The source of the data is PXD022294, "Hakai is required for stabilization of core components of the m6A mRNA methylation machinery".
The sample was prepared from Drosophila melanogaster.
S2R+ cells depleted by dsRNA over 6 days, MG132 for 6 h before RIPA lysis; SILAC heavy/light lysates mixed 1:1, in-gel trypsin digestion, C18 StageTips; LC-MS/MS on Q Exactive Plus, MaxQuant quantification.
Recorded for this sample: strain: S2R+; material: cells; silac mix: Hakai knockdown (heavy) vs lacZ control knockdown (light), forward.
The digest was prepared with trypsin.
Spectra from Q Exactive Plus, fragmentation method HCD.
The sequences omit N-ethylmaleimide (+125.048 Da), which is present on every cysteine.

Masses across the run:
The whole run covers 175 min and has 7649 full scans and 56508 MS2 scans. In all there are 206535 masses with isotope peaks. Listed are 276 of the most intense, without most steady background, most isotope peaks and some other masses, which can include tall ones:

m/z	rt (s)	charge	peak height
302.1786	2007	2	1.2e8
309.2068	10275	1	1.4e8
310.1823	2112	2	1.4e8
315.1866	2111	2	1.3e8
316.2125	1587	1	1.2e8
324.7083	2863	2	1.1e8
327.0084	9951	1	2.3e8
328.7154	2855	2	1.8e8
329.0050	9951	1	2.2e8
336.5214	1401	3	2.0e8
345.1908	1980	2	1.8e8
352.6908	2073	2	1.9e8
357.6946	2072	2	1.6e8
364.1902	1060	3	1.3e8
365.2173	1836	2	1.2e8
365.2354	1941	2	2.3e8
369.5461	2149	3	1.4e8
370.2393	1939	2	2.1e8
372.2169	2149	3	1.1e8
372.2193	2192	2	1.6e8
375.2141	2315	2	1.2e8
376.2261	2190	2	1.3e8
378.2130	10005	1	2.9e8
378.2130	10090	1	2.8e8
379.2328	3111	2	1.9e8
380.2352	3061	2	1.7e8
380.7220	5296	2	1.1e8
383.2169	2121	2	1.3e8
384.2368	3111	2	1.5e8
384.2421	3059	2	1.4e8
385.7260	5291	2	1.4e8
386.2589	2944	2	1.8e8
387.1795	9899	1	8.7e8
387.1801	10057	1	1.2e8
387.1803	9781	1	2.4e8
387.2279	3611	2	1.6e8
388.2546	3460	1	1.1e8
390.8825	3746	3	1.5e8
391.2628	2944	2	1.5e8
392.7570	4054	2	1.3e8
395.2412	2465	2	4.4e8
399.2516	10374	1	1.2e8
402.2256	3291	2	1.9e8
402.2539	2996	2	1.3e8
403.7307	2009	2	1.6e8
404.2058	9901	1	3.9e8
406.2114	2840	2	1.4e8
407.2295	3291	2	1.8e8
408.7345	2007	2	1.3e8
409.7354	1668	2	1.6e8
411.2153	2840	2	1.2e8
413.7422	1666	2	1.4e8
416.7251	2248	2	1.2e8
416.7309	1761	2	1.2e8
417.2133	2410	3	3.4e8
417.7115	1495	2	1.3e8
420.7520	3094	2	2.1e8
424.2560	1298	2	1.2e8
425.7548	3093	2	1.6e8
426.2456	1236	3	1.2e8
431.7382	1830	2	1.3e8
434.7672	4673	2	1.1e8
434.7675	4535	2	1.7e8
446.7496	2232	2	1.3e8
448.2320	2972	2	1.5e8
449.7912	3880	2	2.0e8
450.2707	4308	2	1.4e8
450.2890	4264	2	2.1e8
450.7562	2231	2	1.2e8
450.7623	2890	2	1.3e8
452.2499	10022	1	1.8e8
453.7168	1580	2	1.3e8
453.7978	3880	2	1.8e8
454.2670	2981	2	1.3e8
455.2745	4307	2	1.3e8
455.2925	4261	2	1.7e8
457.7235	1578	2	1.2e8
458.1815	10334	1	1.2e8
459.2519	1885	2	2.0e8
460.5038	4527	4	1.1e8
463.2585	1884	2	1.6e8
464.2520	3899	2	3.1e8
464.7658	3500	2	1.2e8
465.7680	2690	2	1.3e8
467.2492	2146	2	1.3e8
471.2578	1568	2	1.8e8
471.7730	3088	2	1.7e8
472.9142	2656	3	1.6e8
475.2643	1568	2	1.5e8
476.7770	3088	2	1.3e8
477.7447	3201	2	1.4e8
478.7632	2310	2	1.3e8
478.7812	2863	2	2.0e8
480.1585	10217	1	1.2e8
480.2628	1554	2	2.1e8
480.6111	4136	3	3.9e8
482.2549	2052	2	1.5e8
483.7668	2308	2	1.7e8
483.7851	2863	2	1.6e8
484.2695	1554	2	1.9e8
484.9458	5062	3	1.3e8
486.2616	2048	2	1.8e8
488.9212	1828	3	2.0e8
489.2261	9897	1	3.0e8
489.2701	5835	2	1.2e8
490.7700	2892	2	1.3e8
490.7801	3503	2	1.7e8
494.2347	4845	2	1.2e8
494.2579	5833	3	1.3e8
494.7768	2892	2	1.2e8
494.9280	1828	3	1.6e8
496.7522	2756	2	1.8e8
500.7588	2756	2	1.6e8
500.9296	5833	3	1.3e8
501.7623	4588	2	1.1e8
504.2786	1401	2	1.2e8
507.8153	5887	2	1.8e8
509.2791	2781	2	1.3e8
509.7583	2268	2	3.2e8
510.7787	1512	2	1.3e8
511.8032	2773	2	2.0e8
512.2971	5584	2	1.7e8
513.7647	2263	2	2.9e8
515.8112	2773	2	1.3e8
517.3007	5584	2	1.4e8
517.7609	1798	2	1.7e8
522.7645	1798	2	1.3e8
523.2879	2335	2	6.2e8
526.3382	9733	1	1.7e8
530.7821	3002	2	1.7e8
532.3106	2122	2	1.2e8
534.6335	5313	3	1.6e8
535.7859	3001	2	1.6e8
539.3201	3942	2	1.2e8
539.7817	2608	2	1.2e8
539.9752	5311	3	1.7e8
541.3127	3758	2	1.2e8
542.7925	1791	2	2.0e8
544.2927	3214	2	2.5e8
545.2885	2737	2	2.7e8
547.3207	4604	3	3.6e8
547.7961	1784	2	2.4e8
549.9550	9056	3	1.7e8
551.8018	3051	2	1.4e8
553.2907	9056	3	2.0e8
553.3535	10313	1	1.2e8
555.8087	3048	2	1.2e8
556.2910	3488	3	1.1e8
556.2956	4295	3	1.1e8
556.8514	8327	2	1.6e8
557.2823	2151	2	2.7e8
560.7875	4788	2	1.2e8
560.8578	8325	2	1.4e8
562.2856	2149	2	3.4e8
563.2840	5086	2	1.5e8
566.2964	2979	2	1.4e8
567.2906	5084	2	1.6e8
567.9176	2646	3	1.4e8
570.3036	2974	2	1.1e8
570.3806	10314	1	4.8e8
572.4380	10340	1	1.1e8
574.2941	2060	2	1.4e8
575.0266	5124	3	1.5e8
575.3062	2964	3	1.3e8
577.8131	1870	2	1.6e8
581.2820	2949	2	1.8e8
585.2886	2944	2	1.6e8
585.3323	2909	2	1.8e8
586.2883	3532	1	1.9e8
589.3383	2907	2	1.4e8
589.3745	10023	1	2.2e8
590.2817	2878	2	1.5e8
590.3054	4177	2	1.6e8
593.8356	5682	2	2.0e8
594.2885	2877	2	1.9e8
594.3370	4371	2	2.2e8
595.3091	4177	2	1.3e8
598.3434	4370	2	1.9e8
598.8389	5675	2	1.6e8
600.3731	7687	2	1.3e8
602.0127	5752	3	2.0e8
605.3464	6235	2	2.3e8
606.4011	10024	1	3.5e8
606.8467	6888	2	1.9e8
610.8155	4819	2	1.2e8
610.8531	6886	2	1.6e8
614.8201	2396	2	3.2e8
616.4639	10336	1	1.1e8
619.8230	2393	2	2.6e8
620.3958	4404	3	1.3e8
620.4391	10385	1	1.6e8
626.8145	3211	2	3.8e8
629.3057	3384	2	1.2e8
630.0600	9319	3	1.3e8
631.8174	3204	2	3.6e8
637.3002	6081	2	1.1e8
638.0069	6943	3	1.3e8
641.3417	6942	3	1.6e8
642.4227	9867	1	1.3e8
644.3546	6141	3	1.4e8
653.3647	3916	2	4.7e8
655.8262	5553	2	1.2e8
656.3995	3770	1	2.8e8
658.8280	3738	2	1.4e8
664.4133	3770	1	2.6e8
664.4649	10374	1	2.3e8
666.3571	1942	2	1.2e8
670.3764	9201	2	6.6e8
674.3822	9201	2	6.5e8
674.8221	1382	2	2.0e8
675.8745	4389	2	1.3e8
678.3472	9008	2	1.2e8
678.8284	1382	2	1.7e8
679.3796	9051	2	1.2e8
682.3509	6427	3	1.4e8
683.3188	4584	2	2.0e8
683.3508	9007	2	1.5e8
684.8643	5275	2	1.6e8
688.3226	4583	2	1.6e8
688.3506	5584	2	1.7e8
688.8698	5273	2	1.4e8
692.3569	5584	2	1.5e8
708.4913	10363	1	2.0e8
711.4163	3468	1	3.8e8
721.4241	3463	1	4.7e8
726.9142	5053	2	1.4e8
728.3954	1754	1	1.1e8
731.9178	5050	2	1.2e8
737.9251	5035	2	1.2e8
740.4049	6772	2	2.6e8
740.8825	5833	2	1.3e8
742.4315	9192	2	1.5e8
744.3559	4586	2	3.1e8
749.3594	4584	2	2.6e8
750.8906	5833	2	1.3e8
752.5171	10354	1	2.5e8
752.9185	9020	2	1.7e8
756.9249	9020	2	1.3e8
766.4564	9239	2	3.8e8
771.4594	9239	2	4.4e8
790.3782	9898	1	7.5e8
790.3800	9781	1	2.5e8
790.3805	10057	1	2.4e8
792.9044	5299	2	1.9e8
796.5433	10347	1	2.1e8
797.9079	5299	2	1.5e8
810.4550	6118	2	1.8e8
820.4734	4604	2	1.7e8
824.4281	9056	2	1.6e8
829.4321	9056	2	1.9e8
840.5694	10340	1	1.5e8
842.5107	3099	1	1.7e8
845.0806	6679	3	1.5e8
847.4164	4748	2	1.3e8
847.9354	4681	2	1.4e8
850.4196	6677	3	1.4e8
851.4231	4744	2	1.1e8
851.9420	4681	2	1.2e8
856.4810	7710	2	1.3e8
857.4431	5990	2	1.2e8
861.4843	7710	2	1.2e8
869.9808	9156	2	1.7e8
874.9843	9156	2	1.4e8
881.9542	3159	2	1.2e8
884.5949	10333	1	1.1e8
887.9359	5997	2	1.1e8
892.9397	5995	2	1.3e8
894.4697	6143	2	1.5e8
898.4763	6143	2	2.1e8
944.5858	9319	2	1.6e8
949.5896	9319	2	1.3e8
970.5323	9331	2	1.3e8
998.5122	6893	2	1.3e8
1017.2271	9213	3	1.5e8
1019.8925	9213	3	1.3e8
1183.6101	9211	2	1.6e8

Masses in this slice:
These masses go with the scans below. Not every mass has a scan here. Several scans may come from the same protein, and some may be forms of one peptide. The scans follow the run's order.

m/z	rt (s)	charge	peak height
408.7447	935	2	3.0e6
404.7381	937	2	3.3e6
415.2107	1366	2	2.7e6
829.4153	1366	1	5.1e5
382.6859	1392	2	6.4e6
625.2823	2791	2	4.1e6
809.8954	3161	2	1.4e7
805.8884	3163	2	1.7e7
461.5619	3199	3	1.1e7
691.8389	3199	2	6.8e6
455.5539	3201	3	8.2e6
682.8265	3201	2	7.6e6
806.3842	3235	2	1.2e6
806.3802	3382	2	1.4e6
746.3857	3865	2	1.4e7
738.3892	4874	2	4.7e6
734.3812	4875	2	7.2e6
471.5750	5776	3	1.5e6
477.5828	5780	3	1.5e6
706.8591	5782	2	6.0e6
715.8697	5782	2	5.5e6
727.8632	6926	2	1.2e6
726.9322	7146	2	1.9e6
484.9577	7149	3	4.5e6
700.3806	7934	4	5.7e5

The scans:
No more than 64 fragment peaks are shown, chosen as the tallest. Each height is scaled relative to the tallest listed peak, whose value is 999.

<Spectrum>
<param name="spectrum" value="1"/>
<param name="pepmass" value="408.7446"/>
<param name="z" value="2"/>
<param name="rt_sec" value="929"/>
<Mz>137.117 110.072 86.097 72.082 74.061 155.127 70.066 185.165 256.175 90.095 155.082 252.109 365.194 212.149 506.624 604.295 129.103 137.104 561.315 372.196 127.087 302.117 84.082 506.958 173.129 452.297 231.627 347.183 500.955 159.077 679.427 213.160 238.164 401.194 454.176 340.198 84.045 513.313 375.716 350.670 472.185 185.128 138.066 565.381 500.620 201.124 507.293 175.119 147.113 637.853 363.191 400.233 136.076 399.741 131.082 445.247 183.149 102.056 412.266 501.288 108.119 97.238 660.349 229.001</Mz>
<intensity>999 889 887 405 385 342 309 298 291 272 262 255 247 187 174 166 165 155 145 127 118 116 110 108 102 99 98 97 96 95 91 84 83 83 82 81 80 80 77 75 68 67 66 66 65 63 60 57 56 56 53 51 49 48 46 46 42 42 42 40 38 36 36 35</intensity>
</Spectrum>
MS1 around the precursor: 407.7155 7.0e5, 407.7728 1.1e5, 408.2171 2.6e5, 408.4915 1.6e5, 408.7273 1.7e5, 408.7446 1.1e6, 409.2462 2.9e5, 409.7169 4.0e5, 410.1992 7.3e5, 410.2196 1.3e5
Identified fragments: 137.117 [y1-H2O], 110.072 [imm. H], 86.097 [imm. L/I], 72.082 [imm. V], 74.061 [imm. T], 155.127 [y1], 70.066 [imm. P], 256.175 [y2], 252.109 [b2], 365.194 [b3], 561.315 [b5], 173.129 [int VT-CO], 452.297 [y4], 231.627 [b4++], 347.183 [b3-H2O], 679.427 [y6], 238.164 [y2-H2O], 565.381 [y5], 201.124 [int VT], 400.233 [precursor-NH3++], 399.741 [precursor-H2O++]
Call: HNLPVTK(+8.01)
Probability correct: 99%
Not ruled out: n/a

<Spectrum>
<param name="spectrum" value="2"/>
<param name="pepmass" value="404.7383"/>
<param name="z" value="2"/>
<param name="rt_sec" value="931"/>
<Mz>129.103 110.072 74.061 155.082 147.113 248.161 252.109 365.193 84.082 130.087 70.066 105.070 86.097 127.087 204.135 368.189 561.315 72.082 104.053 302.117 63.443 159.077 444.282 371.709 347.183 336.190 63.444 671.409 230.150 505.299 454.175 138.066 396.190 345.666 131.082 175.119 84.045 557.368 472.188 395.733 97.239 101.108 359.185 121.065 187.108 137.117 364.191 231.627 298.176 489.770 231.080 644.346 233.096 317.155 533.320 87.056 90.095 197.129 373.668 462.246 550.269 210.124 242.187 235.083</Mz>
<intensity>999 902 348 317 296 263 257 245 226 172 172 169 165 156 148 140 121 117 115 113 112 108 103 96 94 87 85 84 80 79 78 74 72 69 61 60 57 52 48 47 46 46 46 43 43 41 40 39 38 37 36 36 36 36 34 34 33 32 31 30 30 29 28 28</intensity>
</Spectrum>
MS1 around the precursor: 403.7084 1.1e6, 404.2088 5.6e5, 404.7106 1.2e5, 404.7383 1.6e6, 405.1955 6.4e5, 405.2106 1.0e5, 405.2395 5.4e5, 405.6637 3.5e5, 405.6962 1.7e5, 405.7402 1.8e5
Relative to scan 1, the neutral mass is about 8.01 Da lighter. The peaks in common include scan 1's b2, b3, b4++ and b5. Moved by the same mass: scan 1's y1 to 147.113, y2 to 248.161, y4 to 444.282, y5 to 557.368, y6 to 671.409.
Identified fragments: 129.103 [y1-H2O], 110.072 [imm. H], 74.061 [imm. T], 147.113 [y1], 248.161 [y2], 252.109 [b2], 365.193 [b3], 84.082 [imm. K-NH3], 130.087 [y1-NH3], 70.066 [imm. P], 86.097 [imm. L/I], 561.315 [b5], 72.082 [imm. V], 444.282 [y4], 347.183 [b3-H2O], 671.409 [y6], 230.150 [y2-H2O], 557.368 [y5], 395.733 [precursor-H2O++], 101.108 [imm. K], 231.627 [b4++], 298.176 [int PVT], 644.346 [b6-H2O], 533.320 [a5], 87.056 [imm. N], 197.129 [int PV], 462.246 [b4], 235.083 [b2-NH3]
Call: HNLPVTK
Probability correct: 99%
Not ruled out: n/a

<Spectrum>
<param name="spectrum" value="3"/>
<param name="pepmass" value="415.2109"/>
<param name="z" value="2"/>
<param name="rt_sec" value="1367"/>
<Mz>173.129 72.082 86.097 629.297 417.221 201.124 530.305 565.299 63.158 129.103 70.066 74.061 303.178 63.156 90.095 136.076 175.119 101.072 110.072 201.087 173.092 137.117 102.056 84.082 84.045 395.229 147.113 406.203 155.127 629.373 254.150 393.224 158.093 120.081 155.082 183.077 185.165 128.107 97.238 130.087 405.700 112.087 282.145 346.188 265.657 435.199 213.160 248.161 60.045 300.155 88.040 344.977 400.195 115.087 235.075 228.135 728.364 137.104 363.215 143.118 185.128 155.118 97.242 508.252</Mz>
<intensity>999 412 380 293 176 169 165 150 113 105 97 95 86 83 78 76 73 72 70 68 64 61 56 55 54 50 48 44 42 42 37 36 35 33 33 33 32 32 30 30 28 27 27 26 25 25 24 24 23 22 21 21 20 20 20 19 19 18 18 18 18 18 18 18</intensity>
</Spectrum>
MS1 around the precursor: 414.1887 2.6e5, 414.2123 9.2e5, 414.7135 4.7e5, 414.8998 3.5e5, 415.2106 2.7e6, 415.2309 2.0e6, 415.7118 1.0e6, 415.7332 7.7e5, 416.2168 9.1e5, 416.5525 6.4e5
Identified fragments: 173.129 [a2], 72.082 [imm. V], 629.297 [y5], 201.124 [b2], 565.299 [y5-CH4SO], 129.103 [y1-H2O], 74.061 [a1], 84.082 [imm. K-NH3], 395.229 [y3], 147.113 [y1], 406.203 [precursor-H2O++], 120.081 [imm. F], 130.087 [y1-NH3], 248.161 [y2], 60.045 [imm. S], 235.075 [int SM(+15.99)], 728.364 [y6]
Call: TVSM(+15.99)FTK
Probability correct: 99%
Not ruled out: n/a

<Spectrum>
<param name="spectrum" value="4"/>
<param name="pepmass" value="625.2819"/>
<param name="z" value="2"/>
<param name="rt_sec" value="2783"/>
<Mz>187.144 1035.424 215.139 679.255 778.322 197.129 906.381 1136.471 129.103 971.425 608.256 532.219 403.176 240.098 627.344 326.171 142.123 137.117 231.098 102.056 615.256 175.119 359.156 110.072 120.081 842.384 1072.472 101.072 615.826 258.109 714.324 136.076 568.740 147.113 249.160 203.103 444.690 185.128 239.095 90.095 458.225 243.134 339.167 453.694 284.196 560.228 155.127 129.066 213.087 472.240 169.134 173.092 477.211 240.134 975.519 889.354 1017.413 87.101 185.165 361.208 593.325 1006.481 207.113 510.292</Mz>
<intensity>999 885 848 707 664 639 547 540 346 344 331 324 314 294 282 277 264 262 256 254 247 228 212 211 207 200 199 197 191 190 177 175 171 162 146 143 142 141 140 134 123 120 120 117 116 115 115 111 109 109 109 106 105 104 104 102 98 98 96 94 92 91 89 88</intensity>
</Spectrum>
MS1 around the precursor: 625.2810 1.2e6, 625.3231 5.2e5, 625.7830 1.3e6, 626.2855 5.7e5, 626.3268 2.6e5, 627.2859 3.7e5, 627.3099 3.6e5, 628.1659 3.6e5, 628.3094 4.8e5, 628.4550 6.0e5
Identified fragments: 187.144 [a2], 1035.424 [y7], 215.139 [b2], 679.255 [y4], 778.322 [y5], 197.129 [b2-H2O], 906.381 [y6], 1136.471 [y8], 971.425 [y7-CH4SO], 532.219 [y3], 403.176 [y2], 240.098 [int EQ-H2O], 326.171 [b3-H2O], 231.098 [int TE], 102.056 [imm. E], 615.256 [y4-CH4SO], 175.119 [y1], 359.156 [int TEQ], 842.384 [y6-CH4SO], 1072.472 [y8-CH4SO], 101.072 [imm. Q], 258.109 [int EQ], 714.324 [y5-CH4SO], 568.740 [y8++], 203.103 [int TE-CO], 444.690 [y6-H2O++], 458.225 [int TEQV], 453.694 [y6++], 560.228 [y8-NH3++], 213.087 [int TE-H2O], 472.240 [b4], 889.354 [y6-NH3], 1017.413 [y7-H2O]
Call: ITEQVM(+15.99)ECR
Probability correct: 99%
Not ruled out: n/a

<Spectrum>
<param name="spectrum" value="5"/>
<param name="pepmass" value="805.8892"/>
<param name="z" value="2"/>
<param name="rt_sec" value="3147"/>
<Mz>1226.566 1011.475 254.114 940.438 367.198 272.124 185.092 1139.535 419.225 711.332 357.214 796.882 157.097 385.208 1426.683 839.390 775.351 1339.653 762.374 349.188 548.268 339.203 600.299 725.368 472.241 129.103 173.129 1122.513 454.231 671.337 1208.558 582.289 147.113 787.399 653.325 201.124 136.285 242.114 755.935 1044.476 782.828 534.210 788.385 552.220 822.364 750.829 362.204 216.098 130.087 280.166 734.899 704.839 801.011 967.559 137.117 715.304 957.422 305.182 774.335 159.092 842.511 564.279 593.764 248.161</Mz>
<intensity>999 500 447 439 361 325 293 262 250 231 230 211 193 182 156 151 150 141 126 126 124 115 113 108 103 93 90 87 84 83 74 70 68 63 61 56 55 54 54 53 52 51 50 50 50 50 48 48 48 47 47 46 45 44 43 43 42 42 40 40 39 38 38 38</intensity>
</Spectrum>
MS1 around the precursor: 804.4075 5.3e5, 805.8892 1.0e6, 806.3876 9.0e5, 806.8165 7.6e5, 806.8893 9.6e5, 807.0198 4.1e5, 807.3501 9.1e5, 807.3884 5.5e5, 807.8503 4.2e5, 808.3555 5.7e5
Identified fragments: 1226.566 [y12], 1011.475 [y10], 254.114 [b3-H2O], 940.438 [y9], 367.198 [b4-H2O], 272.124 [b3], 185.092 [b2], 1139.535 [y11], 419.225 [y5], 711.332 [y7], 357.214 [a4], 796.882 [precursor-H2O++], 157.097 [a2], 385.208 [b4], 1426.683 [y14], 839.390 [y8], 1339.653 [y13], 762.374 [y15++], 548.268 [y6], 600.299 [b6], 472.241 [b5], 129.103 [y1-H2O], 173.129 [int SI-CO], 1122.513 [y11-NH3], 454.231 [b5-H2O], 671.337 [b7], 1208.558 [y12-H2O], 582.289 [b6-H2O], 147.113 [y1], 653.325 [b7-H2O], 201.124 [int SI], 822.364 [y8-NH3], 362.204 [y4], 216.098 [int SQ], 130.087 [y1-NH3], 704.839 [y14-H2O++], 305.182 [y3], 248.161 [y2]
Call: SPSISQATQYEGGGTK
Probability correct: 99%
Not ruled out: n/a

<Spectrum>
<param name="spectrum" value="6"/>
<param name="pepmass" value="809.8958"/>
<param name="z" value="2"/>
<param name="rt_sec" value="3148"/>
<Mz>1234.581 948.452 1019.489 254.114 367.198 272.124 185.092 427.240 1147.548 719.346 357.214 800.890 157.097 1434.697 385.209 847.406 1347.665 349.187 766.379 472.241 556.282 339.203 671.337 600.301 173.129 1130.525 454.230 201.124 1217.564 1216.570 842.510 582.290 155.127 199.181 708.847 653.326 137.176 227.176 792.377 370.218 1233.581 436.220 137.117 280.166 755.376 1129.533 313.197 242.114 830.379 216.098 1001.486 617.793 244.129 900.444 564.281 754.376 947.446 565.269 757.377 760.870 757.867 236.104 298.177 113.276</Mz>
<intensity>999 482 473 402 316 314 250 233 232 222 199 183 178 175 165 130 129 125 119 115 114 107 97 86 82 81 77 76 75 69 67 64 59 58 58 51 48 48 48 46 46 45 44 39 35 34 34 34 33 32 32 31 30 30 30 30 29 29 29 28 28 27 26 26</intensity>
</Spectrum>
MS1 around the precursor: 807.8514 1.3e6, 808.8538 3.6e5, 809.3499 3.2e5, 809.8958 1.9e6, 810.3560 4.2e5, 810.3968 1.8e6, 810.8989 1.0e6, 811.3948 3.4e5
Against scan 5, this peptide measures about 8.01 Da heavier. The peaks in common include scan 5's b2, b3, b4, b5, b6 and b7. Moved by the same mass: that scan's y1 to 155.127, y3 to 313.197, y4 to 370.218, y5 to 427.240, y6 to 556.282.
Identified fragments: 1234.581 [y12], 948.452 [y9], 1019.489 [y10], 254.114 [b3-H2O], 367.198 [b4-H2O], 272.124 [b3], 185.092 [b2], 427.240 [y5], 1147.548 [y11], 719.346 [y7], 357.214 [a4], 800.890 [precursor-H2O++], 157.097 [a2], 1434.697 [y14], 385.209 [b4], 847.406 [y8], 1347.665 [y13], 766.379 [y15++], 472.241 [b5], 556.282 [y6], 671.337 [b7], 600.301 [b6], 173.129 [int SI-CO], 1130.525 [y11-NH3], 454.230 [b5-H2O], 201.124 [int SI], 1217.564 [y12-NH3], 1216.570 [y12-H2O], 582.290 [b6-H2O], 155.127 [y1], 708.847 [y14-H2O++], 653.326 [b7-H2O], 370.218 [y4], 137.117 [y1-H2O], 280.166 [int PSI-H2O], 1129.533 [y11-H2O], 313.197 [y3], 830.379 [y8-NH3], 216.098 [int SQ], 1001.486 [y10-H2O], 617.793 [y12++], 244.129 [a3], 900.444 [b9], 754.376 [b8-H2O], 565.269 [y11-H2O++], 757.377 [y15-H2O++], 757.867 [y15-NH3++], 298.177 [int PSI]
Call: SPSISQATQYEGGGTK(+8.01)
Probability correct: 99%
Not ruled out: n/a

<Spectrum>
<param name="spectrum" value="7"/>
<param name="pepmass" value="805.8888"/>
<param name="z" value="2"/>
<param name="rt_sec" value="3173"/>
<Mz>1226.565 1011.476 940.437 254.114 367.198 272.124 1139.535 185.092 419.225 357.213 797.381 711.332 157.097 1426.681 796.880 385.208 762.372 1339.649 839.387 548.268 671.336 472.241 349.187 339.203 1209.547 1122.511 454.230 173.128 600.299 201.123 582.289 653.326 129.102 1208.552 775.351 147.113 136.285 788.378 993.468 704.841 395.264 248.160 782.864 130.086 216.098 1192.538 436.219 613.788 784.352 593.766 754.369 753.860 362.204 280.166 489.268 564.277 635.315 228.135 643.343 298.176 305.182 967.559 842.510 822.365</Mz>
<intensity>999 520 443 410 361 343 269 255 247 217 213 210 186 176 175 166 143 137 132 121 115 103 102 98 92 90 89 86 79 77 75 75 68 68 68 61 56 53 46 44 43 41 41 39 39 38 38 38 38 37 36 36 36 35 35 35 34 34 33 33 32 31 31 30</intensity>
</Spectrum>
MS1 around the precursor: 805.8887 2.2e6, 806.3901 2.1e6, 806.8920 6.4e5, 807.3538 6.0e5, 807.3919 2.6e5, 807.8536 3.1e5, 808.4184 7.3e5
The same precursor as scan 5 and at about the same time. Recurring here: that scan's y8, y9, y10, y11, y12, y13, y14 and y15++.
Identified fragments: 1226.565 [y12], 1011.476 [y10], 940.437 [y9], 254.114 [b3-H2O], 367.198 [b4-H2O], 272.124 [b3], 1139.535 [y11], 185.092 [b2], 419.225 [y5], 357.213 [a4], 797.381 [precursor-NH3++], 711.332 [y7], 157.097 [a2], 1426.681 [y14], 796.880 [precursor-H2O++], 385.208 [b4], 762.372 [y15++], 1339.649 [y13], 839.387 [y8], 548.268 [y6], 671.336 [b7], 472.241 [b5], 1209.547 [y12-NH3], 1122.511 [y11-NH3], 454.230 [b5-H2O], 173.128 [int SI-CO], 600.299 [b6], 201.123 [int SI], 582.289 [b6-H2O], 653.326 [b7-H2O], 129.102 [y1-H2O], 1208.552 [y12-H2O], 147.113 [y1], 993.468 [y10-H2O], 704.841 [y14-H2O++], 248.160 [y2], 130.086 [y1-NH3], 216.098 [int SQ], 1192.538 [b11], 613.788 [y12++], 754.369 [b8-H2O], 753.860 [y15-NH3++], 362.204 [y4], 280.166 [int PSI-H2O], 643.343 [a7], 298.176 [int PSI], 305.182 [y3], 822.365 [y8-NH3]
Call: SPSISQATQYEGGGTK
Probability correct: 99%
Not ruled out: n/a

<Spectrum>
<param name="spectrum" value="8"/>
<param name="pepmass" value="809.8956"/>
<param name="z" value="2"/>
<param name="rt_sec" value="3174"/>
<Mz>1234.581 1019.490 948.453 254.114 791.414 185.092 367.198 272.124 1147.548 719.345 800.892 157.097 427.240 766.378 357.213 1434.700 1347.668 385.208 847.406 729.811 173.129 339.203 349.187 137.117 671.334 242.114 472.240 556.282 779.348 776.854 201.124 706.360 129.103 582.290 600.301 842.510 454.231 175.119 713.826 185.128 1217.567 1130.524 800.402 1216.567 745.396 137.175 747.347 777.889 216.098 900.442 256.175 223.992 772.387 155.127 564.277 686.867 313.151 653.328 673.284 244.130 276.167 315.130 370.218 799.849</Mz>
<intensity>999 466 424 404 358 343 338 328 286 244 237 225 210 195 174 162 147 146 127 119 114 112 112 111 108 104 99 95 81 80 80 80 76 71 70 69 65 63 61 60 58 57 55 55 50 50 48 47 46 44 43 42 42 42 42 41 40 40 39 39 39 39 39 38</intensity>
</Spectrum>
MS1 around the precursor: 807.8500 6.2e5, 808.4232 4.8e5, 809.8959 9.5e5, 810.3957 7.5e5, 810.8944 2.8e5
The same precursor as scan 6 and at about the same time. The peaks in common include scan 6's y8, y9, y10, y11, y12, y13, y14 and y15++.
Identified fragments: 1234.581 [y12], 1019.490 [y10], 948.453 [y9], 254.114 [b3-H2O], 185.092 [b2], 367.198 [b4-H2O], 272.124 [b3], 1147.548 [y11], 719.345 [y7], 800.892 [precursor-H2O++], 157.097 [a2], 427.240 [y5], 766.378 [y15++], 357.213 [a4], 1434.700 [y14], 1347.668 [y13], 385.208 [b4], 847.406 [y8], 173.129 [int SI-CO], 137.117 [y1-H2O], 671.334 [b7], 472.240 [b5], 556.282 [y6], 201.124 [int SI], 582.290 [b6-H2O], 600.301 [b6], 454.231 [b5-H2O], 1217.567 [y12-H2O 13C], 1130.524 [y11-NH3], 1216.567 [y12-H2O], 216.098 [int SQ], 900.442 [b9], 256.175 [y2], 772.387 [b8], 155.127 [y1], 653.328 [b7-H2O], 244.130 [a3], 370.218 [y4]
Call: SPSISQATQYEGGGTK(+8.01)
Probability correct: 99%
Not ruled out: n/a

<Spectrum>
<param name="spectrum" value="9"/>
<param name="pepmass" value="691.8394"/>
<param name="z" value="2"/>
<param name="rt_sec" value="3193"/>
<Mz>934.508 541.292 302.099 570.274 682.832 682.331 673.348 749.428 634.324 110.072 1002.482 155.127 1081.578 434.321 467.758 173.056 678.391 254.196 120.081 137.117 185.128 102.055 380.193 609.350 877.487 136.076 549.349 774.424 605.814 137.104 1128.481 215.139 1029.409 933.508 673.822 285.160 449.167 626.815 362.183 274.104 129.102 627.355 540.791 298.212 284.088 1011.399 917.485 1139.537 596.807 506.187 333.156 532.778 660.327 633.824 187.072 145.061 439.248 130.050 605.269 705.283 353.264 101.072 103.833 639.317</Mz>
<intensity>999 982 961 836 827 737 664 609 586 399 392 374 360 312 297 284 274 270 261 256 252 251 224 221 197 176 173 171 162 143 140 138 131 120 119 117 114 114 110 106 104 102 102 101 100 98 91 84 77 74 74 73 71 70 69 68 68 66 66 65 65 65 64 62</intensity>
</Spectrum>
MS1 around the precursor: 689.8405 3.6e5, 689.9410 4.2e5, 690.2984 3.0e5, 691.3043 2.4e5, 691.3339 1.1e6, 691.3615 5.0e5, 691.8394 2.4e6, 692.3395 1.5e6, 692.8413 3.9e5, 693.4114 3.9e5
Identified fragments: 934.508 [y8], 541.292 [y9++], 302.099 [b3], 682.832 [precursor-H2O++], 749.428 [y6], 634.324 [y11++], 1081.578 [y9], 434.321 [y3], 467.758 [y8++], 173.056 [b2], 678.391 [y5], 120.081 [imm. F], 185.128 [y1], 102.055 [imm. E], 877.487 [y7], 549.349 [y4], 605.814 [y10++], 449.167 [b4], 274.104 [a3], 298.212 [y2], 284.088 [b3-H2O], 917.485 [y8-NH3], 596.807 [y10-H2O++], 506.187 [b5], 333.156 [int FGQ], 532.778 [y9-NH3++], 187.072 [int GE], 145.061 [a2], 439.248 [y7++], 705.283 [b7], 101.072 [imm. Q]
Call: DGEFGQAEDK(+8.01)LR(+10.01)
Probability correct: 99%
Not ruled out: n/a

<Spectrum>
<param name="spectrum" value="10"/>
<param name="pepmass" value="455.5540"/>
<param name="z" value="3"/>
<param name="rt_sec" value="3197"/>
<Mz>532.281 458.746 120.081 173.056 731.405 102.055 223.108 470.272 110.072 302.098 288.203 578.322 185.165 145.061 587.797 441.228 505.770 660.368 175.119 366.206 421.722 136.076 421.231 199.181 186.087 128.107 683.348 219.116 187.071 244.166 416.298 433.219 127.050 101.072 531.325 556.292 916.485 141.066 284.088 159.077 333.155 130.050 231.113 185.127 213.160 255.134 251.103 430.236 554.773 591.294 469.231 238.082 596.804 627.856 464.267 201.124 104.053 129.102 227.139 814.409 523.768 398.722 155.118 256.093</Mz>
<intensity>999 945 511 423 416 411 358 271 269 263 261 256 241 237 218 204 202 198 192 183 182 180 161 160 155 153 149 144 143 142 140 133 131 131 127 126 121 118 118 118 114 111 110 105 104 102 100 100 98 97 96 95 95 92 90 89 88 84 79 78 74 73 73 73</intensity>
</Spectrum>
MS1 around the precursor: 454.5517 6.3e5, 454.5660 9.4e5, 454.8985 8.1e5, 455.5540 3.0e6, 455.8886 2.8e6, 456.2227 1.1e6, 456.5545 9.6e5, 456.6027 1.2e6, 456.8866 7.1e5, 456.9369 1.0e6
Against scan 9, this peptide measures about 18.02 Da lighter. Recurring here: that scan's b2 and b3. Moved by the same mass, divided by the ion's charge: that scan's y3 to 416.298, y4 to 531.325, y5 to 660.368, y6 to 731.405, y7++ to 430.236.
Identified fragments: 532.281 [y9++], 458.746 [y8++], 120.081 [imm. F], 173.056 [b2], 731.405 [y6], 102.055 [imm. E], 302.098 [b3], 288.203 [y2], 145.061 [a2], 587.797 [y10-H2O++], 660.368 [y5], 175.119 [y1], 366.206 [y6++], 421.722 [y7-NH3++], 421.231 [y7-H2O++], 186.087 [int GQ], 187.071 [int GE], 416.298 [y3], 101.072 [imm. Q], 531.325 [y4], 916.485 [y8], 284.088 [b3-H2O], 159.077 [int GE-CO], 333.155 [int FGQ], 430.236 [y7++], 596.804 [y10++], 523.768 [y9-NH3++]
Call: DGEFGQAEDKLR
Probability correct: 99%
Not ruled out: n/a

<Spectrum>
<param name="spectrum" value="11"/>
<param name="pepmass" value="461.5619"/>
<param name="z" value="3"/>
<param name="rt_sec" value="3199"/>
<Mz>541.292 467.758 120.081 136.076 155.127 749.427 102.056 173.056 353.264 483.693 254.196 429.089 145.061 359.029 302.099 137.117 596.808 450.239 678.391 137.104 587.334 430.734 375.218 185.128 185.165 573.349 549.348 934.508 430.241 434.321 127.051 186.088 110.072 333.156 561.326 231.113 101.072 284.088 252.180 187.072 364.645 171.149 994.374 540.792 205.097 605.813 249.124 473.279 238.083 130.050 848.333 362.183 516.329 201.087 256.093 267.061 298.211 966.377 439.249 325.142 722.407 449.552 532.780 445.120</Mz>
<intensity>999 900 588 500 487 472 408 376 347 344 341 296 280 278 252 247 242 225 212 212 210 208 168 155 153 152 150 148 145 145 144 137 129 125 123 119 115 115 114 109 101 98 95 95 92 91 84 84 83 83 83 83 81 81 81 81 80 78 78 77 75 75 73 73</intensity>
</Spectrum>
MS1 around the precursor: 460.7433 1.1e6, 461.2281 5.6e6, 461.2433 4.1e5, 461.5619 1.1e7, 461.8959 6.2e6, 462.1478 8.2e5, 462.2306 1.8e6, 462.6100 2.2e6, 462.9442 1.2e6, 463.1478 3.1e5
Same neutral mass as scan 9, at another charge and at about the same time. The peaks in common include scan 9's y4, y5, y6, y7++, y8, y8++, y9++ and y10++.
Identified fragments: 541.292 [y9++], 467.758 [y8++], 120.081 [imm. F], 749.427 [y6], 102.056 [imm. E], 173.056 [b2], 145.061 [a2], 302.099 [b3], 596.808 [y10-H2O++], 678.391 [y5], 430.734 [y7-NH3++], 375.218 [y6++], 185.128 [y1], 549.348 [y4], 934.508 [y8], 430.241 [y7-H2O++], 434.321 [y3], 186.088 [int GQ], 333.156 [int FGQ], 101.072 [imm. Q], 284.088 [b3-H2O], 187.072 [int GE], 205.097 [int FG], 605.813 [y10++], 201.087 [int AE], 298.211 [y2], 439.249 [y7++], 532.780 [y9-NH3++]
Call: DGEFGQAEDK(+8.01)LR(+10.01)
Probability correct: 99%
Not ruled out: n/a

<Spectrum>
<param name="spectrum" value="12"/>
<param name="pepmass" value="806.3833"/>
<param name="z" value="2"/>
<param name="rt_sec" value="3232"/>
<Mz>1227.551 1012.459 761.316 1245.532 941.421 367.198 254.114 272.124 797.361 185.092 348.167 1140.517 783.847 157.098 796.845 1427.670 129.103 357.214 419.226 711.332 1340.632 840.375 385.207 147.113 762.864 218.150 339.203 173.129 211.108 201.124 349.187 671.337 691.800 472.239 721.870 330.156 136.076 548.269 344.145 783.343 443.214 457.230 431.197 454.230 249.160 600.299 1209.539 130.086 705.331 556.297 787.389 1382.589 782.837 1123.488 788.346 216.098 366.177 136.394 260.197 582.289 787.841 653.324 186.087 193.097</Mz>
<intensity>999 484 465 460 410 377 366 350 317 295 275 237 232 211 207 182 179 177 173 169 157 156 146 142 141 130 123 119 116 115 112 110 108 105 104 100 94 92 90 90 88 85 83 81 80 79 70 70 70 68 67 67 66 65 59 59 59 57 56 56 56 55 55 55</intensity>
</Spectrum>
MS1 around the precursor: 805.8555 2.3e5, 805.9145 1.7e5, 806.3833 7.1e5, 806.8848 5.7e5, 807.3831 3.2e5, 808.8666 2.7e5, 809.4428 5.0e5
Relative to scan 5, this peptide measures about 0.99 Da heavier. The peaks in common include scan 5's b4, b5, b6, b7, y1, y5, y6 and y7. Moved by the same mass: scan 5's y8 to 840.375, y9 to 941.421, y10 to 1012.459, y11 to 1140.517, y12 to 1227.551.
Identified fragments: 1227.551 [y12], 1012.459 [y10], 941.421 [y9], 367.198 [b4-H2O], 254.114 [b3-H2O], 272.124 [b3], 185.092 [b2], 1140.517 [y11], 157.098 [a2], 1427.670 [y14], 129.103 [y1-H2O], 357.214 [a4], 419.226 [y5], 711.332 [y7], 1340.632 [y13], 840.375 [y8], 385.207 [b4], 147.113 [y1], 762.864 [y15++], 173.129 [int SI-CO], 201.124 [int SI], 671.337 [b7], 472.239 [b5], 136.076 [imm. Y], 548.269 [y6], 454.230 [b5-H2O], 600.299 [b6], 1209.539 [y12-H2O], 130.086 [y1-NH3], 705.331 [y14-H2O++], 1123.488 [y11-NH3], 216.098 [int SQ], 582.289 [b6-H2O], 653.324 [b7-H2O]
Call: SPSISQATQ(+0.98)YEGGGTK
Probability correct: 99%
Not ruled out: n/a

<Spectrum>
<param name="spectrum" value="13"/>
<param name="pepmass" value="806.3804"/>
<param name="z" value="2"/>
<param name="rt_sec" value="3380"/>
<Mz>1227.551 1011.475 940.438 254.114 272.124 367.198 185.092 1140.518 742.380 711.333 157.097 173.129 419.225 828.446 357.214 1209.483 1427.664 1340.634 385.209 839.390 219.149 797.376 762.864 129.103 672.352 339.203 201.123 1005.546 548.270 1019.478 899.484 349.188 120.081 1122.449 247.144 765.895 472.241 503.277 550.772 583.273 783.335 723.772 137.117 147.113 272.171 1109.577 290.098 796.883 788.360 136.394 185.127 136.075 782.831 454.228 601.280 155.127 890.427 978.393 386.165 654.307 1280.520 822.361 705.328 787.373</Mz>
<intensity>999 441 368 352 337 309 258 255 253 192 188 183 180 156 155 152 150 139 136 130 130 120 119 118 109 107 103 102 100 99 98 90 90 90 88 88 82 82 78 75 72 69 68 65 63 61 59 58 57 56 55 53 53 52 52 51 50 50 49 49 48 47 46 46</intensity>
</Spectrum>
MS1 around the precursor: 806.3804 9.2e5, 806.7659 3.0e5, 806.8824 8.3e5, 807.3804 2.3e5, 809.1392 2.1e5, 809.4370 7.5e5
The same precursor as scan 12, but 2 min later. A modification may sit on another residue here, which would move the fragments between the two sites. Recurring here: scan 12's y5, y6, y7, y11, y12, y13, y14 and y15++.
Identified fragments: 1227.551 [y12], 1011.475 [y10], 940.438 [y9], 254.114 [b3-H2O], 272.124 [b3], 367.198 [b4-H2O], 185.092 [b2], 1140.518 [y11], 711.333 [y7], 157.097 [a2], 173.129 [int SI-CO], 419.225 [y5], 357.214 [a4], 1427.664 [y14], 1340.634 [y13], 385.209 [b4], 839.390 [y8], 797.376 [precursor-H2O++], 762.864 [y15++], 129.103 [y1-H2O], 201.123 [int SI], 548.270 [y6], 472.241 [b5], 583.273 [b6-H2O], 147.113 [y1], 136.075 [imm. Y], 454.228 [b5-H2O], 601.280 [b6], 654.307 [b7-H2O], 822.361 [y8-NH3], 705.328 [y14-H2O++]
Call: SPSISQ(+0.98)ATQYEGGGTK
Probability correct: 99%
Not ruled out: n/a

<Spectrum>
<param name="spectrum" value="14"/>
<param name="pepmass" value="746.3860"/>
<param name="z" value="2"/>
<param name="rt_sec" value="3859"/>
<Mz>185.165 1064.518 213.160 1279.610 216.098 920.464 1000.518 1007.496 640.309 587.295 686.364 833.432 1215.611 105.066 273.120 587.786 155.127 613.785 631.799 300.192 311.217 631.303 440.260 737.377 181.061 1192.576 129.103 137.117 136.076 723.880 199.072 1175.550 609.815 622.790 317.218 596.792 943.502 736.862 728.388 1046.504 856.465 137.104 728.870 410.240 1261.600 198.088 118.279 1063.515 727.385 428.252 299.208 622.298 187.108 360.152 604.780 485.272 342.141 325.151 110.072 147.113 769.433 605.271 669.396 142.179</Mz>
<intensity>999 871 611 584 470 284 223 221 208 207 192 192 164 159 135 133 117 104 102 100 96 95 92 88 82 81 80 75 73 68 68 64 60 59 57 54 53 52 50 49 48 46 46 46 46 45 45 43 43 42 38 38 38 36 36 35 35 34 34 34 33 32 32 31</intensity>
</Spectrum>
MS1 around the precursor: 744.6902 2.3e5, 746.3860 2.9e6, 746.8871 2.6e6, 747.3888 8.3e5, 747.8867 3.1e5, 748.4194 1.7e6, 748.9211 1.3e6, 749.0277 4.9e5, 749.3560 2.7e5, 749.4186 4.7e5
Identified fragments: 185.165 [a2], 1064.518 [y10], 213.160 [b2], 1279.610 [y12], 216.098 [int SQ], 920.464 [y8], 1000.518 [y10-CH4SO], 1007.496 [y9], 640.309 [y12++], 587.295 [y5], 686.364 [y6], 833.432 [y7], 1215.611 [y12-CH4SO], 273.120 [int SQG], 587.786 [y11-H2O++], 155.127 [y1], 631.799 [y12-NH3++], 300.192 [b3], 311.217 [y3], 631.303 [y12-H2O++], 440.260 [y4], 737.377 [precursor-H2O++], 1192.576 [y11], 137.117 [y1-H2O], 1175.550 [y11-NH3], 596.792 [y11++], 943.502 [y9-CH4SO], 1046.504 [y10-H2O], 856.465 [y8-CH4SO], 410.240 [b4-H2O], 1261.600 [y12-H2O], 198.088 [int SQ-H2O], 428.252 [b4], 187.108 [int VS], 360.152 [int SQGS], 485.272 [b5], 769.433 [y7-CH4SO]
Call: LVSQGSSFVM(+15.99)EGVK(+8.01)
Probability correct: 99%
Not ruled out: n/a

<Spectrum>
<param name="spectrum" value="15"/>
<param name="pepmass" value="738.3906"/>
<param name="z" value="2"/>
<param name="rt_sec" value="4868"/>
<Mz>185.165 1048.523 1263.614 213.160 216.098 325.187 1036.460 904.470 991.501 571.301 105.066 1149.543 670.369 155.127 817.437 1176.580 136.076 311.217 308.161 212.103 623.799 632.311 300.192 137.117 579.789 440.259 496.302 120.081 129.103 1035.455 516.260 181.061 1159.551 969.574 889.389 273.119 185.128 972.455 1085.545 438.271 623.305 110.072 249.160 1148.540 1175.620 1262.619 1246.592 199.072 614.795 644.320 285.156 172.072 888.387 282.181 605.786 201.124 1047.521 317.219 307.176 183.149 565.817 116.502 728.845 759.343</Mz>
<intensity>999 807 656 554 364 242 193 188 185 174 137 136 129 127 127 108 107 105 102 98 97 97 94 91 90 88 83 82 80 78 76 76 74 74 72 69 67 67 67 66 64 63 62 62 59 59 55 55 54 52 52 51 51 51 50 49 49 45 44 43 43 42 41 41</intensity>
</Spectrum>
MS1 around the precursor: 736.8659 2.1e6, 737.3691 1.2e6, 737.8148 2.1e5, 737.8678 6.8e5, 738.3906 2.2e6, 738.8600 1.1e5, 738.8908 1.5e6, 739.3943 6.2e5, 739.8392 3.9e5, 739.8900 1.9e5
Against scan 14, the neutral mass is about 15.99 Da lighter. The peaks in common include that scan's b2, b3, y1, y3 and y4. Moved by the same mass: scan 14's y5 to 571.301, y6 to 670.369, y7 to 817.437, y8 to 904.470, y9 to 991.501.
Identified fragments: 185.165 [a2], 1048.523 [y10], 1263.614 [y12], 213.160 [b2], 216.098 [int SQ], 904.470 [y8], 991.501 [y9], 571.301 [y5], 670.369 [y6], 155.127 [y1], 817.437 [y7], 1176.580 [y11], 311.217 [y3], 623.799 [y12-NH3++], 632.311 [y12++], 300.192 [b3], 137.117 [y1-H2O], 579.789 [y11-H2O++], 440.259 [y4], 120.081 [imm. F], 1159.551 [y11-NH3], 273.119 [int SQG], 623.305 [y12-H2O++], 1148.540 [b11-NH3], 1246.592 [y12-NH3], 282.181 [b3-H2O]
Call: LVSQGSSFVMEGVK(+8.01)
Probability correct: 99%
Not ruled out: n/a

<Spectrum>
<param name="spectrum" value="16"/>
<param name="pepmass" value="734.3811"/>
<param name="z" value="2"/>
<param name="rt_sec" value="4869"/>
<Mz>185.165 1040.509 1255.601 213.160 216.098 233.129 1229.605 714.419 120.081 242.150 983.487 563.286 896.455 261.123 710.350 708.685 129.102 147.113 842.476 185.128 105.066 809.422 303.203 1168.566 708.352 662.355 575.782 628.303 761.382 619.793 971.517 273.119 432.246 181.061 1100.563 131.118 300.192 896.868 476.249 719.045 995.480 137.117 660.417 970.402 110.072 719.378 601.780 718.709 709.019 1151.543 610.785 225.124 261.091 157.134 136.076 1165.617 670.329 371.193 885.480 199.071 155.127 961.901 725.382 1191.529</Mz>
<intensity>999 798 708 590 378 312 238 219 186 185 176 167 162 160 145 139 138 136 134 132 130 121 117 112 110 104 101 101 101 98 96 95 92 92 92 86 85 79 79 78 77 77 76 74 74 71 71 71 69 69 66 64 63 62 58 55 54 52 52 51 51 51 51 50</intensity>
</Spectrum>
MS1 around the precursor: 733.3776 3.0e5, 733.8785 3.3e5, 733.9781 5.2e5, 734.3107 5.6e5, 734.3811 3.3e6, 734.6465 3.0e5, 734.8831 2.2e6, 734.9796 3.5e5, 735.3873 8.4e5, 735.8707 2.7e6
Compared with scan 15, the neutral mass is about 8.02 Da lighter. Recurring here: that scan's b2 and b3. Shifted by that mass: scan 15's y1 to 147.113, y3 to 303.203, y4 to 432.246, y5 to 563.286, y6 to 662.355.
Identified fragments: 185.165 [a2], 1040.509 [y10], 1255.601 [y12], 213.160 [b2], 216.098 [int SQ], 120.081 [imm. F], 983.487 [y9], 563.286 [y5], 896.455 [y8], 129.102 [y1-H2O], 147.113 [y1], 809.422 [y7], 303.203 [y3], 1168.566 [y11], 662.355 [y6], 575.782 [y11-H2O++], 628.303 [y12++], 619.793 [y12-NH3++], 273.119 [int SQG], 432.246 [y4], 300.192 [b3], 1151.543 [y11-NH3], 261.091 [int ME]
Call: LVSQGSSFVMEGVK
Probability correct: 99%
Not ruled out: n/a

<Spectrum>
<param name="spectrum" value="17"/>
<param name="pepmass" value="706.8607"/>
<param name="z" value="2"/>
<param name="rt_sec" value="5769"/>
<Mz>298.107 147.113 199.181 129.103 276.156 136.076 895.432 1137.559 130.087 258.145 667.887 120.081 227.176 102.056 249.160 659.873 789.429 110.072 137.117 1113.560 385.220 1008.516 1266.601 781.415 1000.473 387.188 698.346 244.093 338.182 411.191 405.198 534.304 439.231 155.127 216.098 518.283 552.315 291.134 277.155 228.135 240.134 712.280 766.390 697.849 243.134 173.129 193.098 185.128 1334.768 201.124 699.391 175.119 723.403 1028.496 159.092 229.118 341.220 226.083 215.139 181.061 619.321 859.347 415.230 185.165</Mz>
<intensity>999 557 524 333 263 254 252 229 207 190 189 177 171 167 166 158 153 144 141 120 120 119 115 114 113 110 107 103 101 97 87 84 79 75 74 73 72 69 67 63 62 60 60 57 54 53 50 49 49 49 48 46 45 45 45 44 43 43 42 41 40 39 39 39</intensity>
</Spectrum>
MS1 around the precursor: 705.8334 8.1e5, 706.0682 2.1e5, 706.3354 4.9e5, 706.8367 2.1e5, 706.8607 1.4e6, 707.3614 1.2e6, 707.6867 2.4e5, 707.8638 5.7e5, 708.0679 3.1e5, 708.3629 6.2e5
Identified fragments: 147.113 [y1], 129.103 [y1-H2O], 276.156 [y2], 895.432 [b7], 1137.559 [b9], 130.087 [y1-NH3], 258.145 [y2-H2O], 120.081 [imm. F], 102.056 [imm. E], 385.220 [b3], 1008.516 [b8], 1266.601 [b10], 387.188 [y3-H2O], 698.346 [precursor-NH3++], 405.198 [y3], 518.283 [y4], 766.390 [b6], 697.849 [precursor-H2O++], 1028.496 [y8], 619.321 [b5]
Call: RLDSFFEIEEK
Probability correct: 99%
Not ruled out: n/a

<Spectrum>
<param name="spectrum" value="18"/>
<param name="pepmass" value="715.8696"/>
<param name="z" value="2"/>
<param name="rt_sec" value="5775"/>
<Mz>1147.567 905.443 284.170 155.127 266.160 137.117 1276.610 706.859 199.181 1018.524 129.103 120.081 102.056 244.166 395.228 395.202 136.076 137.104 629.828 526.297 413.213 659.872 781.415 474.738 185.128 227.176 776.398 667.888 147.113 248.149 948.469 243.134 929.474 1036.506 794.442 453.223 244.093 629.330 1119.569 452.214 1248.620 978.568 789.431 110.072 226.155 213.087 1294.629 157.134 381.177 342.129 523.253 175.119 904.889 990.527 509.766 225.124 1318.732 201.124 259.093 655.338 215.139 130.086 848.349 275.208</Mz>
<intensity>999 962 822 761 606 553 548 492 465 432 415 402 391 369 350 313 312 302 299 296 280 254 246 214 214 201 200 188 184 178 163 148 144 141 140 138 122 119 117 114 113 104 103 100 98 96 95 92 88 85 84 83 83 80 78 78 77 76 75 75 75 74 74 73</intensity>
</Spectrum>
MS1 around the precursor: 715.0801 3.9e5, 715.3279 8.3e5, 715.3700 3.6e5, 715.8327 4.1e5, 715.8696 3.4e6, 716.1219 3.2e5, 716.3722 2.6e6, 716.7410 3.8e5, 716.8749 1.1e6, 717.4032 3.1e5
Identified fragments: 1147.567 [b9], 905.443 [b7], 284.170 [y2], 155.127 [y1], 266.160 [y2-H2O], 137.117 [y1-H2O], 1276.610 [b10], 706.859 [precursor-H2O++], 1018.524 [b8], 120.081 [imm. F], 102.056 [imm. E], 395.228 [b3], 395.202 [y3-H2O], 526.297 [y4], 413.213 [y3], 776.398 [b6], 243.134 [int EI], 1036.506 [y8], 453.223 [b7++], 629.330 [b5], 1119.569 [a9], 1248.620 [a10], 990.527 [a8], 509.766 [b8++], 225.124 [int EI-H2O], 259.093 [int EE], 655.338 [y5], 215.139 [int EI-CO]
Call: R(+10.01)LDSFFEIEEK(+8.01)
Probability correct: 99%
Not ruled out: n/a

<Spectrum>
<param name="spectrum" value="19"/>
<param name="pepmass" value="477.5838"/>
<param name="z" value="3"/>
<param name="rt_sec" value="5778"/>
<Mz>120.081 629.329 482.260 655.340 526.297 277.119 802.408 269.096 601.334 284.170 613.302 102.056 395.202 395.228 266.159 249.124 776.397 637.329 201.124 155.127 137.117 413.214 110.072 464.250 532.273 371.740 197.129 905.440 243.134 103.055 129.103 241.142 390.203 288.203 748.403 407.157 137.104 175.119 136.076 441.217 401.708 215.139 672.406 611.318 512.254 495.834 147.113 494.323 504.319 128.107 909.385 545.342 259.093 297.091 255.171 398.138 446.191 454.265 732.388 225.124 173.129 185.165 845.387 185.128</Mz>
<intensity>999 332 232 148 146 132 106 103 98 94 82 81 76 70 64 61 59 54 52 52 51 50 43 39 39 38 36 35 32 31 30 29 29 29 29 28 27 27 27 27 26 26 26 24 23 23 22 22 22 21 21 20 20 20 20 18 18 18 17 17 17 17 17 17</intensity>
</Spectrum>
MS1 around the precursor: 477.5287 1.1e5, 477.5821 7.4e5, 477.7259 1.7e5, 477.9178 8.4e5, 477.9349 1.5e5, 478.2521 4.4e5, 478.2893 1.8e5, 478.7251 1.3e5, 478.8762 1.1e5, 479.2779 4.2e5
Same neutral mass as scan 18, at another charge and at about the same time. Recurring here: scan 18's b5, b6, b7, y1, y2, y3, y4 and y5.
Identified fragments: 120.081 [imm. F], 629.329 [b5], 482.260 [b4], 655.340 [y5], 526.297 [y4], 277.119 [int FE], 802.408 [y6], 601.334 [a5], 284.170 [y2], 102.056 [imm. E], 395.202 [y3-H2O], 395.228 [b3], 266.159 [y2-H2O], 249.124 [int FE-CO], 776.397 [b6], 637.329 [y5-H2O], 155.127 [y1], 137.117 [y1-H2O], 413.214 [y3], 464.250 [b4-H2O], 905.440 [b7], 243.134 [int EI], 390.203 [int FEI], 748.403 [a6], 401.708 [y6++], 215.139 [int EI-CO], 611.318 [b5-H2O], 259.093 [int EE], 454.265 [a4], 225.124 [int EI-H2O]
Call: R(+10.01)LDSFFEIEEK(+8.01)
Probability correct: 99%
Not ruled out: n/a

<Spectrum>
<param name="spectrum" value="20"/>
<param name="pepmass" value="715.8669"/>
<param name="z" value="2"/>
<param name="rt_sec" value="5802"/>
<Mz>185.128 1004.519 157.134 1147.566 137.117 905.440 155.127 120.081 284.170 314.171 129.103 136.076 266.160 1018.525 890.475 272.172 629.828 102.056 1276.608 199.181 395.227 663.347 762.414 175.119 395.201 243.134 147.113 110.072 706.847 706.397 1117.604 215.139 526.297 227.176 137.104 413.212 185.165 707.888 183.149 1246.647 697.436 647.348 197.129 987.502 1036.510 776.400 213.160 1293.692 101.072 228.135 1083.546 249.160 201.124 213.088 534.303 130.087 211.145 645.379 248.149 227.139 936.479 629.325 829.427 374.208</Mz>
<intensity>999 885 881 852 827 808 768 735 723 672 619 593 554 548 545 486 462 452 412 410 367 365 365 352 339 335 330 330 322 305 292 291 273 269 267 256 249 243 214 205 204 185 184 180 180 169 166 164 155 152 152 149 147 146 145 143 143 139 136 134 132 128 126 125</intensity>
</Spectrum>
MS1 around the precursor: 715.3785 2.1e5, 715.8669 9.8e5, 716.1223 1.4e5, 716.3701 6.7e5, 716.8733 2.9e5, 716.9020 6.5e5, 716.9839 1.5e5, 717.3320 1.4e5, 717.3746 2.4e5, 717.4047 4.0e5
Same precursor as scan 18 and at about the same time. Shared peaks include that scan's b8, b9, b10, y1, y2, y3, y4 and y8.
Identified fragments: 1147.566 [b9], 137.117 [y1-H2O], 905.440 [b7], 155.127 [y1], 120.081 [imm. F], 284.170 [y2], 266.160 [y2-H2O], 1018.525 [b8], 102.056 [imm. E], 1276.608 [b10], 395.227 [b3], 395.201 [y3-H2O], 526.297 [y4], 413.212 [y3], 1036.510 [y8], 776.400 [b6], 629.325 [b5]
Call: R(+10.01)LDSFFEIEEK(+8.01)
Probability correct: 99%
Not ruled out: n/a

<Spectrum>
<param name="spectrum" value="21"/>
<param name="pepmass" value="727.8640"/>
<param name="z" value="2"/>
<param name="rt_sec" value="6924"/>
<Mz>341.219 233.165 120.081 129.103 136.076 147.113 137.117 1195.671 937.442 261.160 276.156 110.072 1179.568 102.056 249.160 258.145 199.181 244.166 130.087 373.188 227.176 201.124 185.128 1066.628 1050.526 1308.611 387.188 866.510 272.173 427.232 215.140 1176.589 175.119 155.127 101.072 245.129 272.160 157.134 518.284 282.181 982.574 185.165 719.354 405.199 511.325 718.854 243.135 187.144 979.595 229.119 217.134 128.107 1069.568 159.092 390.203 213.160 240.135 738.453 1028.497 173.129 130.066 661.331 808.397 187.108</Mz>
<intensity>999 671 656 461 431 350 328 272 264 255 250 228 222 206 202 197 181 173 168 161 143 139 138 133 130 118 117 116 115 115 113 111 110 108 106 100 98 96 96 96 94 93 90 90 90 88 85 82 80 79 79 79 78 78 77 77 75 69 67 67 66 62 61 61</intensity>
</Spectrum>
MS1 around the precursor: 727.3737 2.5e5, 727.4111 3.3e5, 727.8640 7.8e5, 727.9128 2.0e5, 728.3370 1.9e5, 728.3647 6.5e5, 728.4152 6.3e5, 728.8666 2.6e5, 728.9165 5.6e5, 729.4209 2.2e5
Against scan 17, the neutral mass is about 42.01 Da heavier. Recurring here: that scan's y1, y2, y3, y4 and y8. Shifted by that mass: scan 17's b3 to 427.232, b5 to 661.331, b6 to 808.397, b7 to 937.442, b8 to 1050.526.
Identified fragments: 120.081 [imm. F], 129.103 [y1-H2O], 147.113 [y1], 937.442 [b7], 276.156 [y2], 1179.568 [b9], 102.056 [imm. E], 258.145 [y2-H2O], 130.087 [y1-NH3], 1050.526 [b8], 1308.611 [b10], 387.188 [y3-H2O], 427.232 [b3], 518.284 [y4], 719.354 [precursor-NH3++], 405.199 [y3], 718.854 [precursor-H2O++], 390.203 [int FEI], 1028.497 [y8], 661.331 [b5], 808.397 [b6]
Call: (+42.01)-RLDSFFEIEEK
Probability correct: 65%
Not ruled out: n/a

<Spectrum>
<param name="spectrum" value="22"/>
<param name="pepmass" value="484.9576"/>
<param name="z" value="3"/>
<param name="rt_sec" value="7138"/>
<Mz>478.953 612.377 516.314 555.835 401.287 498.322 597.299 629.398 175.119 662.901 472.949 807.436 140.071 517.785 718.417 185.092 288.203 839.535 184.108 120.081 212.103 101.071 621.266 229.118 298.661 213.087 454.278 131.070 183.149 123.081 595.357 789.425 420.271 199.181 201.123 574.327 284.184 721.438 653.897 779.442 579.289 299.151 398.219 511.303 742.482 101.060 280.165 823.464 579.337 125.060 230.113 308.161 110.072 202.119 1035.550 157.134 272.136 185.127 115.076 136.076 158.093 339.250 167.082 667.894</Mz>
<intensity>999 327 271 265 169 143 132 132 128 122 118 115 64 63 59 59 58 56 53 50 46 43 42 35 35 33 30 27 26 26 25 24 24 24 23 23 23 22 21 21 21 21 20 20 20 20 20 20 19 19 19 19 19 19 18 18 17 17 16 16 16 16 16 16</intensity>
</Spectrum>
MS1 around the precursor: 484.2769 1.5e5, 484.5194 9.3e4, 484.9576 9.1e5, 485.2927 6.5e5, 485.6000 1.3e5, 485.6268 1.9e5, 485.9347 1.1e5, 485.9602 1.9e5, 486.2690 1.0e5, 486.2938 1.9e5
Identified fragments: 478.953 [precursor-H2O+++], 612.377 [y10++], 516.314 [y4], 555.835 [y9++], 401.287 [y3], 498.322 [y8++], 597.299 [b5-NH3], 629.398 [y5], 175.119 [y1], 662.901 [y11++], 807.436 [b7-NH3], 517.785 [b9-H2O++], 288.203 [y2], 839.535 [y7], 212.103 [b2-H2O], 101.071 [a1], 229.118 [int LD], 298.661 [b5-H2O++], 213.087 [b2-NH3], 420.271 [y7++], 201.123 [int LD-CO], 574.327 [b10-H2O++], 653.897 [y11-H2O++], 299.151 [b5-NH3++], 742.482 [y6], 230.113 [b2], 202.119 [a2], 1035.550 [b9-NH3], 272.136 [int DR], 158.093 [y1-NH3]
Call: QTLDRPLLDLLR
Probability correct: 99%
Not ruled out: n/a

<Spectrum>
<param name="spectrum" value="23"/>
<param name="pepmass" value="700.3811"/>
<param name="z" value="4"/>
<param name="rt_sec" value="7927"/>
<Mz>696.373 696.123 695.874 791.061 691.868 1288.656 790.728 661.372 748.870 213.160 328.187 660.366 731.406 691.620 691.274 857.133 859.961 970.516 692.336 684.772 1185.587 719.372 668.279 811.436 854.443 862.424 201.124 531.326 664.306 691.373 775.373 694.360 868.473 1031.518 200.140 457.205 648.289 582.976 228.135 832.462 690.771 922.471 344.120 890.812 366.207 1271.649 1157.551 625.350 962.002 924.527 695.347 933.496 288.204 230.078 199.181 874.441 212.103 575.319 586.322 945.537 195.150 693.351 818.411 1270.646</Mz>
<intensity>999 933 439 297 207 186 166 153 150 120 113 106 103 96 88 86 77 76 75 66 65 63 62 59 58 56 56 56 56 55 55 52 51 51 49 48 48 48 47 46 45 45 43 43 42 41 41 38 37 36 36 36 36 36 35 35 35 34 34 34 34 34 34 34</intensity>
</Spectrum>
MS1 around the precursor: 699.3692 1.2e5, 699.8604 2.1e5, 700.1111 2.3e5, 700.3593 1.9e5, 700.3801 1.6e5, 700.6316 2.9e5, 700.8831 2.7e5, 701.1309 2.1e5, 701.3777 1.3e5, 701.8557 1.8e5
Compared with scan 10, the neutral mass is about 1433.86 Da heavier. Recurring here: scan 10's y2, y4, y5, y6 and y6++.
Identified fragments: 696.373 [precursor-NH3++++ 13C], 696.123 [precursor-NH3++++], 695.874 [precursor-H2O++++], 660.366 [y5], 731.406 [y6], 857.133 [y22+++], 859.961 [b15-NH3++], 970.516 [b17++], 531.326 [y4], 694.360 [b6-NH3], 868.473 [b15++], 200.140 [y3-NH3++], 582.976 [y15+++], 922.471 [y16-H2O++], 890.812 [y23+++], 366.207 [y6++], 962.002 [b17-NH3++], 933.496 [b16-NH3++], 288.204 [y2], 212.103 [b2-H2O]
Call: QTLDRPLLDLLRDGEFGQAEDKLR
Probability correct: 90%
Not ruled out: n/a

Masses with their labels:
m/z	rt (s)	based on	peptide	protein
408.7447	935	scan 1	HNLPVTK(+8.01)	Slh
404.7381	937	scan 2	HNLPVTK	Slh
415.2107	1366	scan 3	TVSM(+15.99)FTK	Slh
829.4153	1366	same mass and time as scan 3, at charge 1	TVSM(+15.99)FTK	Slh
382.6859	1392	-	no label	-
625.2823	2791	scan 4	ITEQVM(+15.99)ECR	Slh
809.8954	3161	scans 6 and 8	SPSISQATQYEGGGTK(+8.01)	Slh
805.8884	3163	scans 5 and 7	SPSISQATQYEGGGTK	Slh
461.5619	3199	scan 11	DGEFGQAEDK(+8.01)LR(+10.01)	Slh
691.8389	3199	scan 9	DGEFGQAEDK(+8.01)LR(+10.01)	Slh
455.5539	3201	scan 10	DGEFGQAEDKLR	Slh
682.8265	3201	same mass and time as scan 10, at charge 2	DGEFGQAEDKLR	Slh
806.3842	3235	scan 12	SPSISQATQ(+0.98)YEGGGTK	Slh
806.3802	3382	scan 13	SPSISQ(+0.98)ATQYEGGGTK	Slh
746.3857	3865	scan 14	LVSQGSSFVM(+15.99)EGVK(+8.01)	Slh
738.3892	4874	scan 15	LVSQGSSFVMEGVK(+8.01)	Slh
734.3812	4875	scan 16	LVSQGSSFVMEGVK	Slh
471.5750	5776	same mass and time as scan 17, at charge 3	RLDSFFEIEEK	Slh
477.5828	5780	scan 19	R(+10.01)LDSFFEIEEK(+8.01)	Slh
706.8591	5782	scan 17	RLDSFFEIEEK	Slh
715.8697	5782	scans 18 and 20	R(+10.01)LDSFFEIEEK(+8.01)	Slh
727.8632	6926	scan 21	(+42.01)-RLDSFFEIEEK (uncertain)	Slh, if the peptide is right
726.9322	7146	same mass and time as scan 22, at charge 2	QTLDRPLLDLLR	Slh
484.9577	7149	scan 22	QTLDRPLLDLLR	Slh
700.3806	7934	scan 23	QTLDRPLLDLLRDGEFGQAEDKLR	Slh

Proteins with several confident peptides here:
- Scans 1, 2, 3, 4, 5, 6, 7, 8, 9, 10, 11, 12, 13, 14, 15, 16, 17, 18, 19, 20, 22 and 23: 9 peptides of Protein sly1 homolog (Slh, Q24179). These scans cover residues 401-411, 416-439, 486-522 and 529-544 of its 639 residues. Scan 21 may belong here too.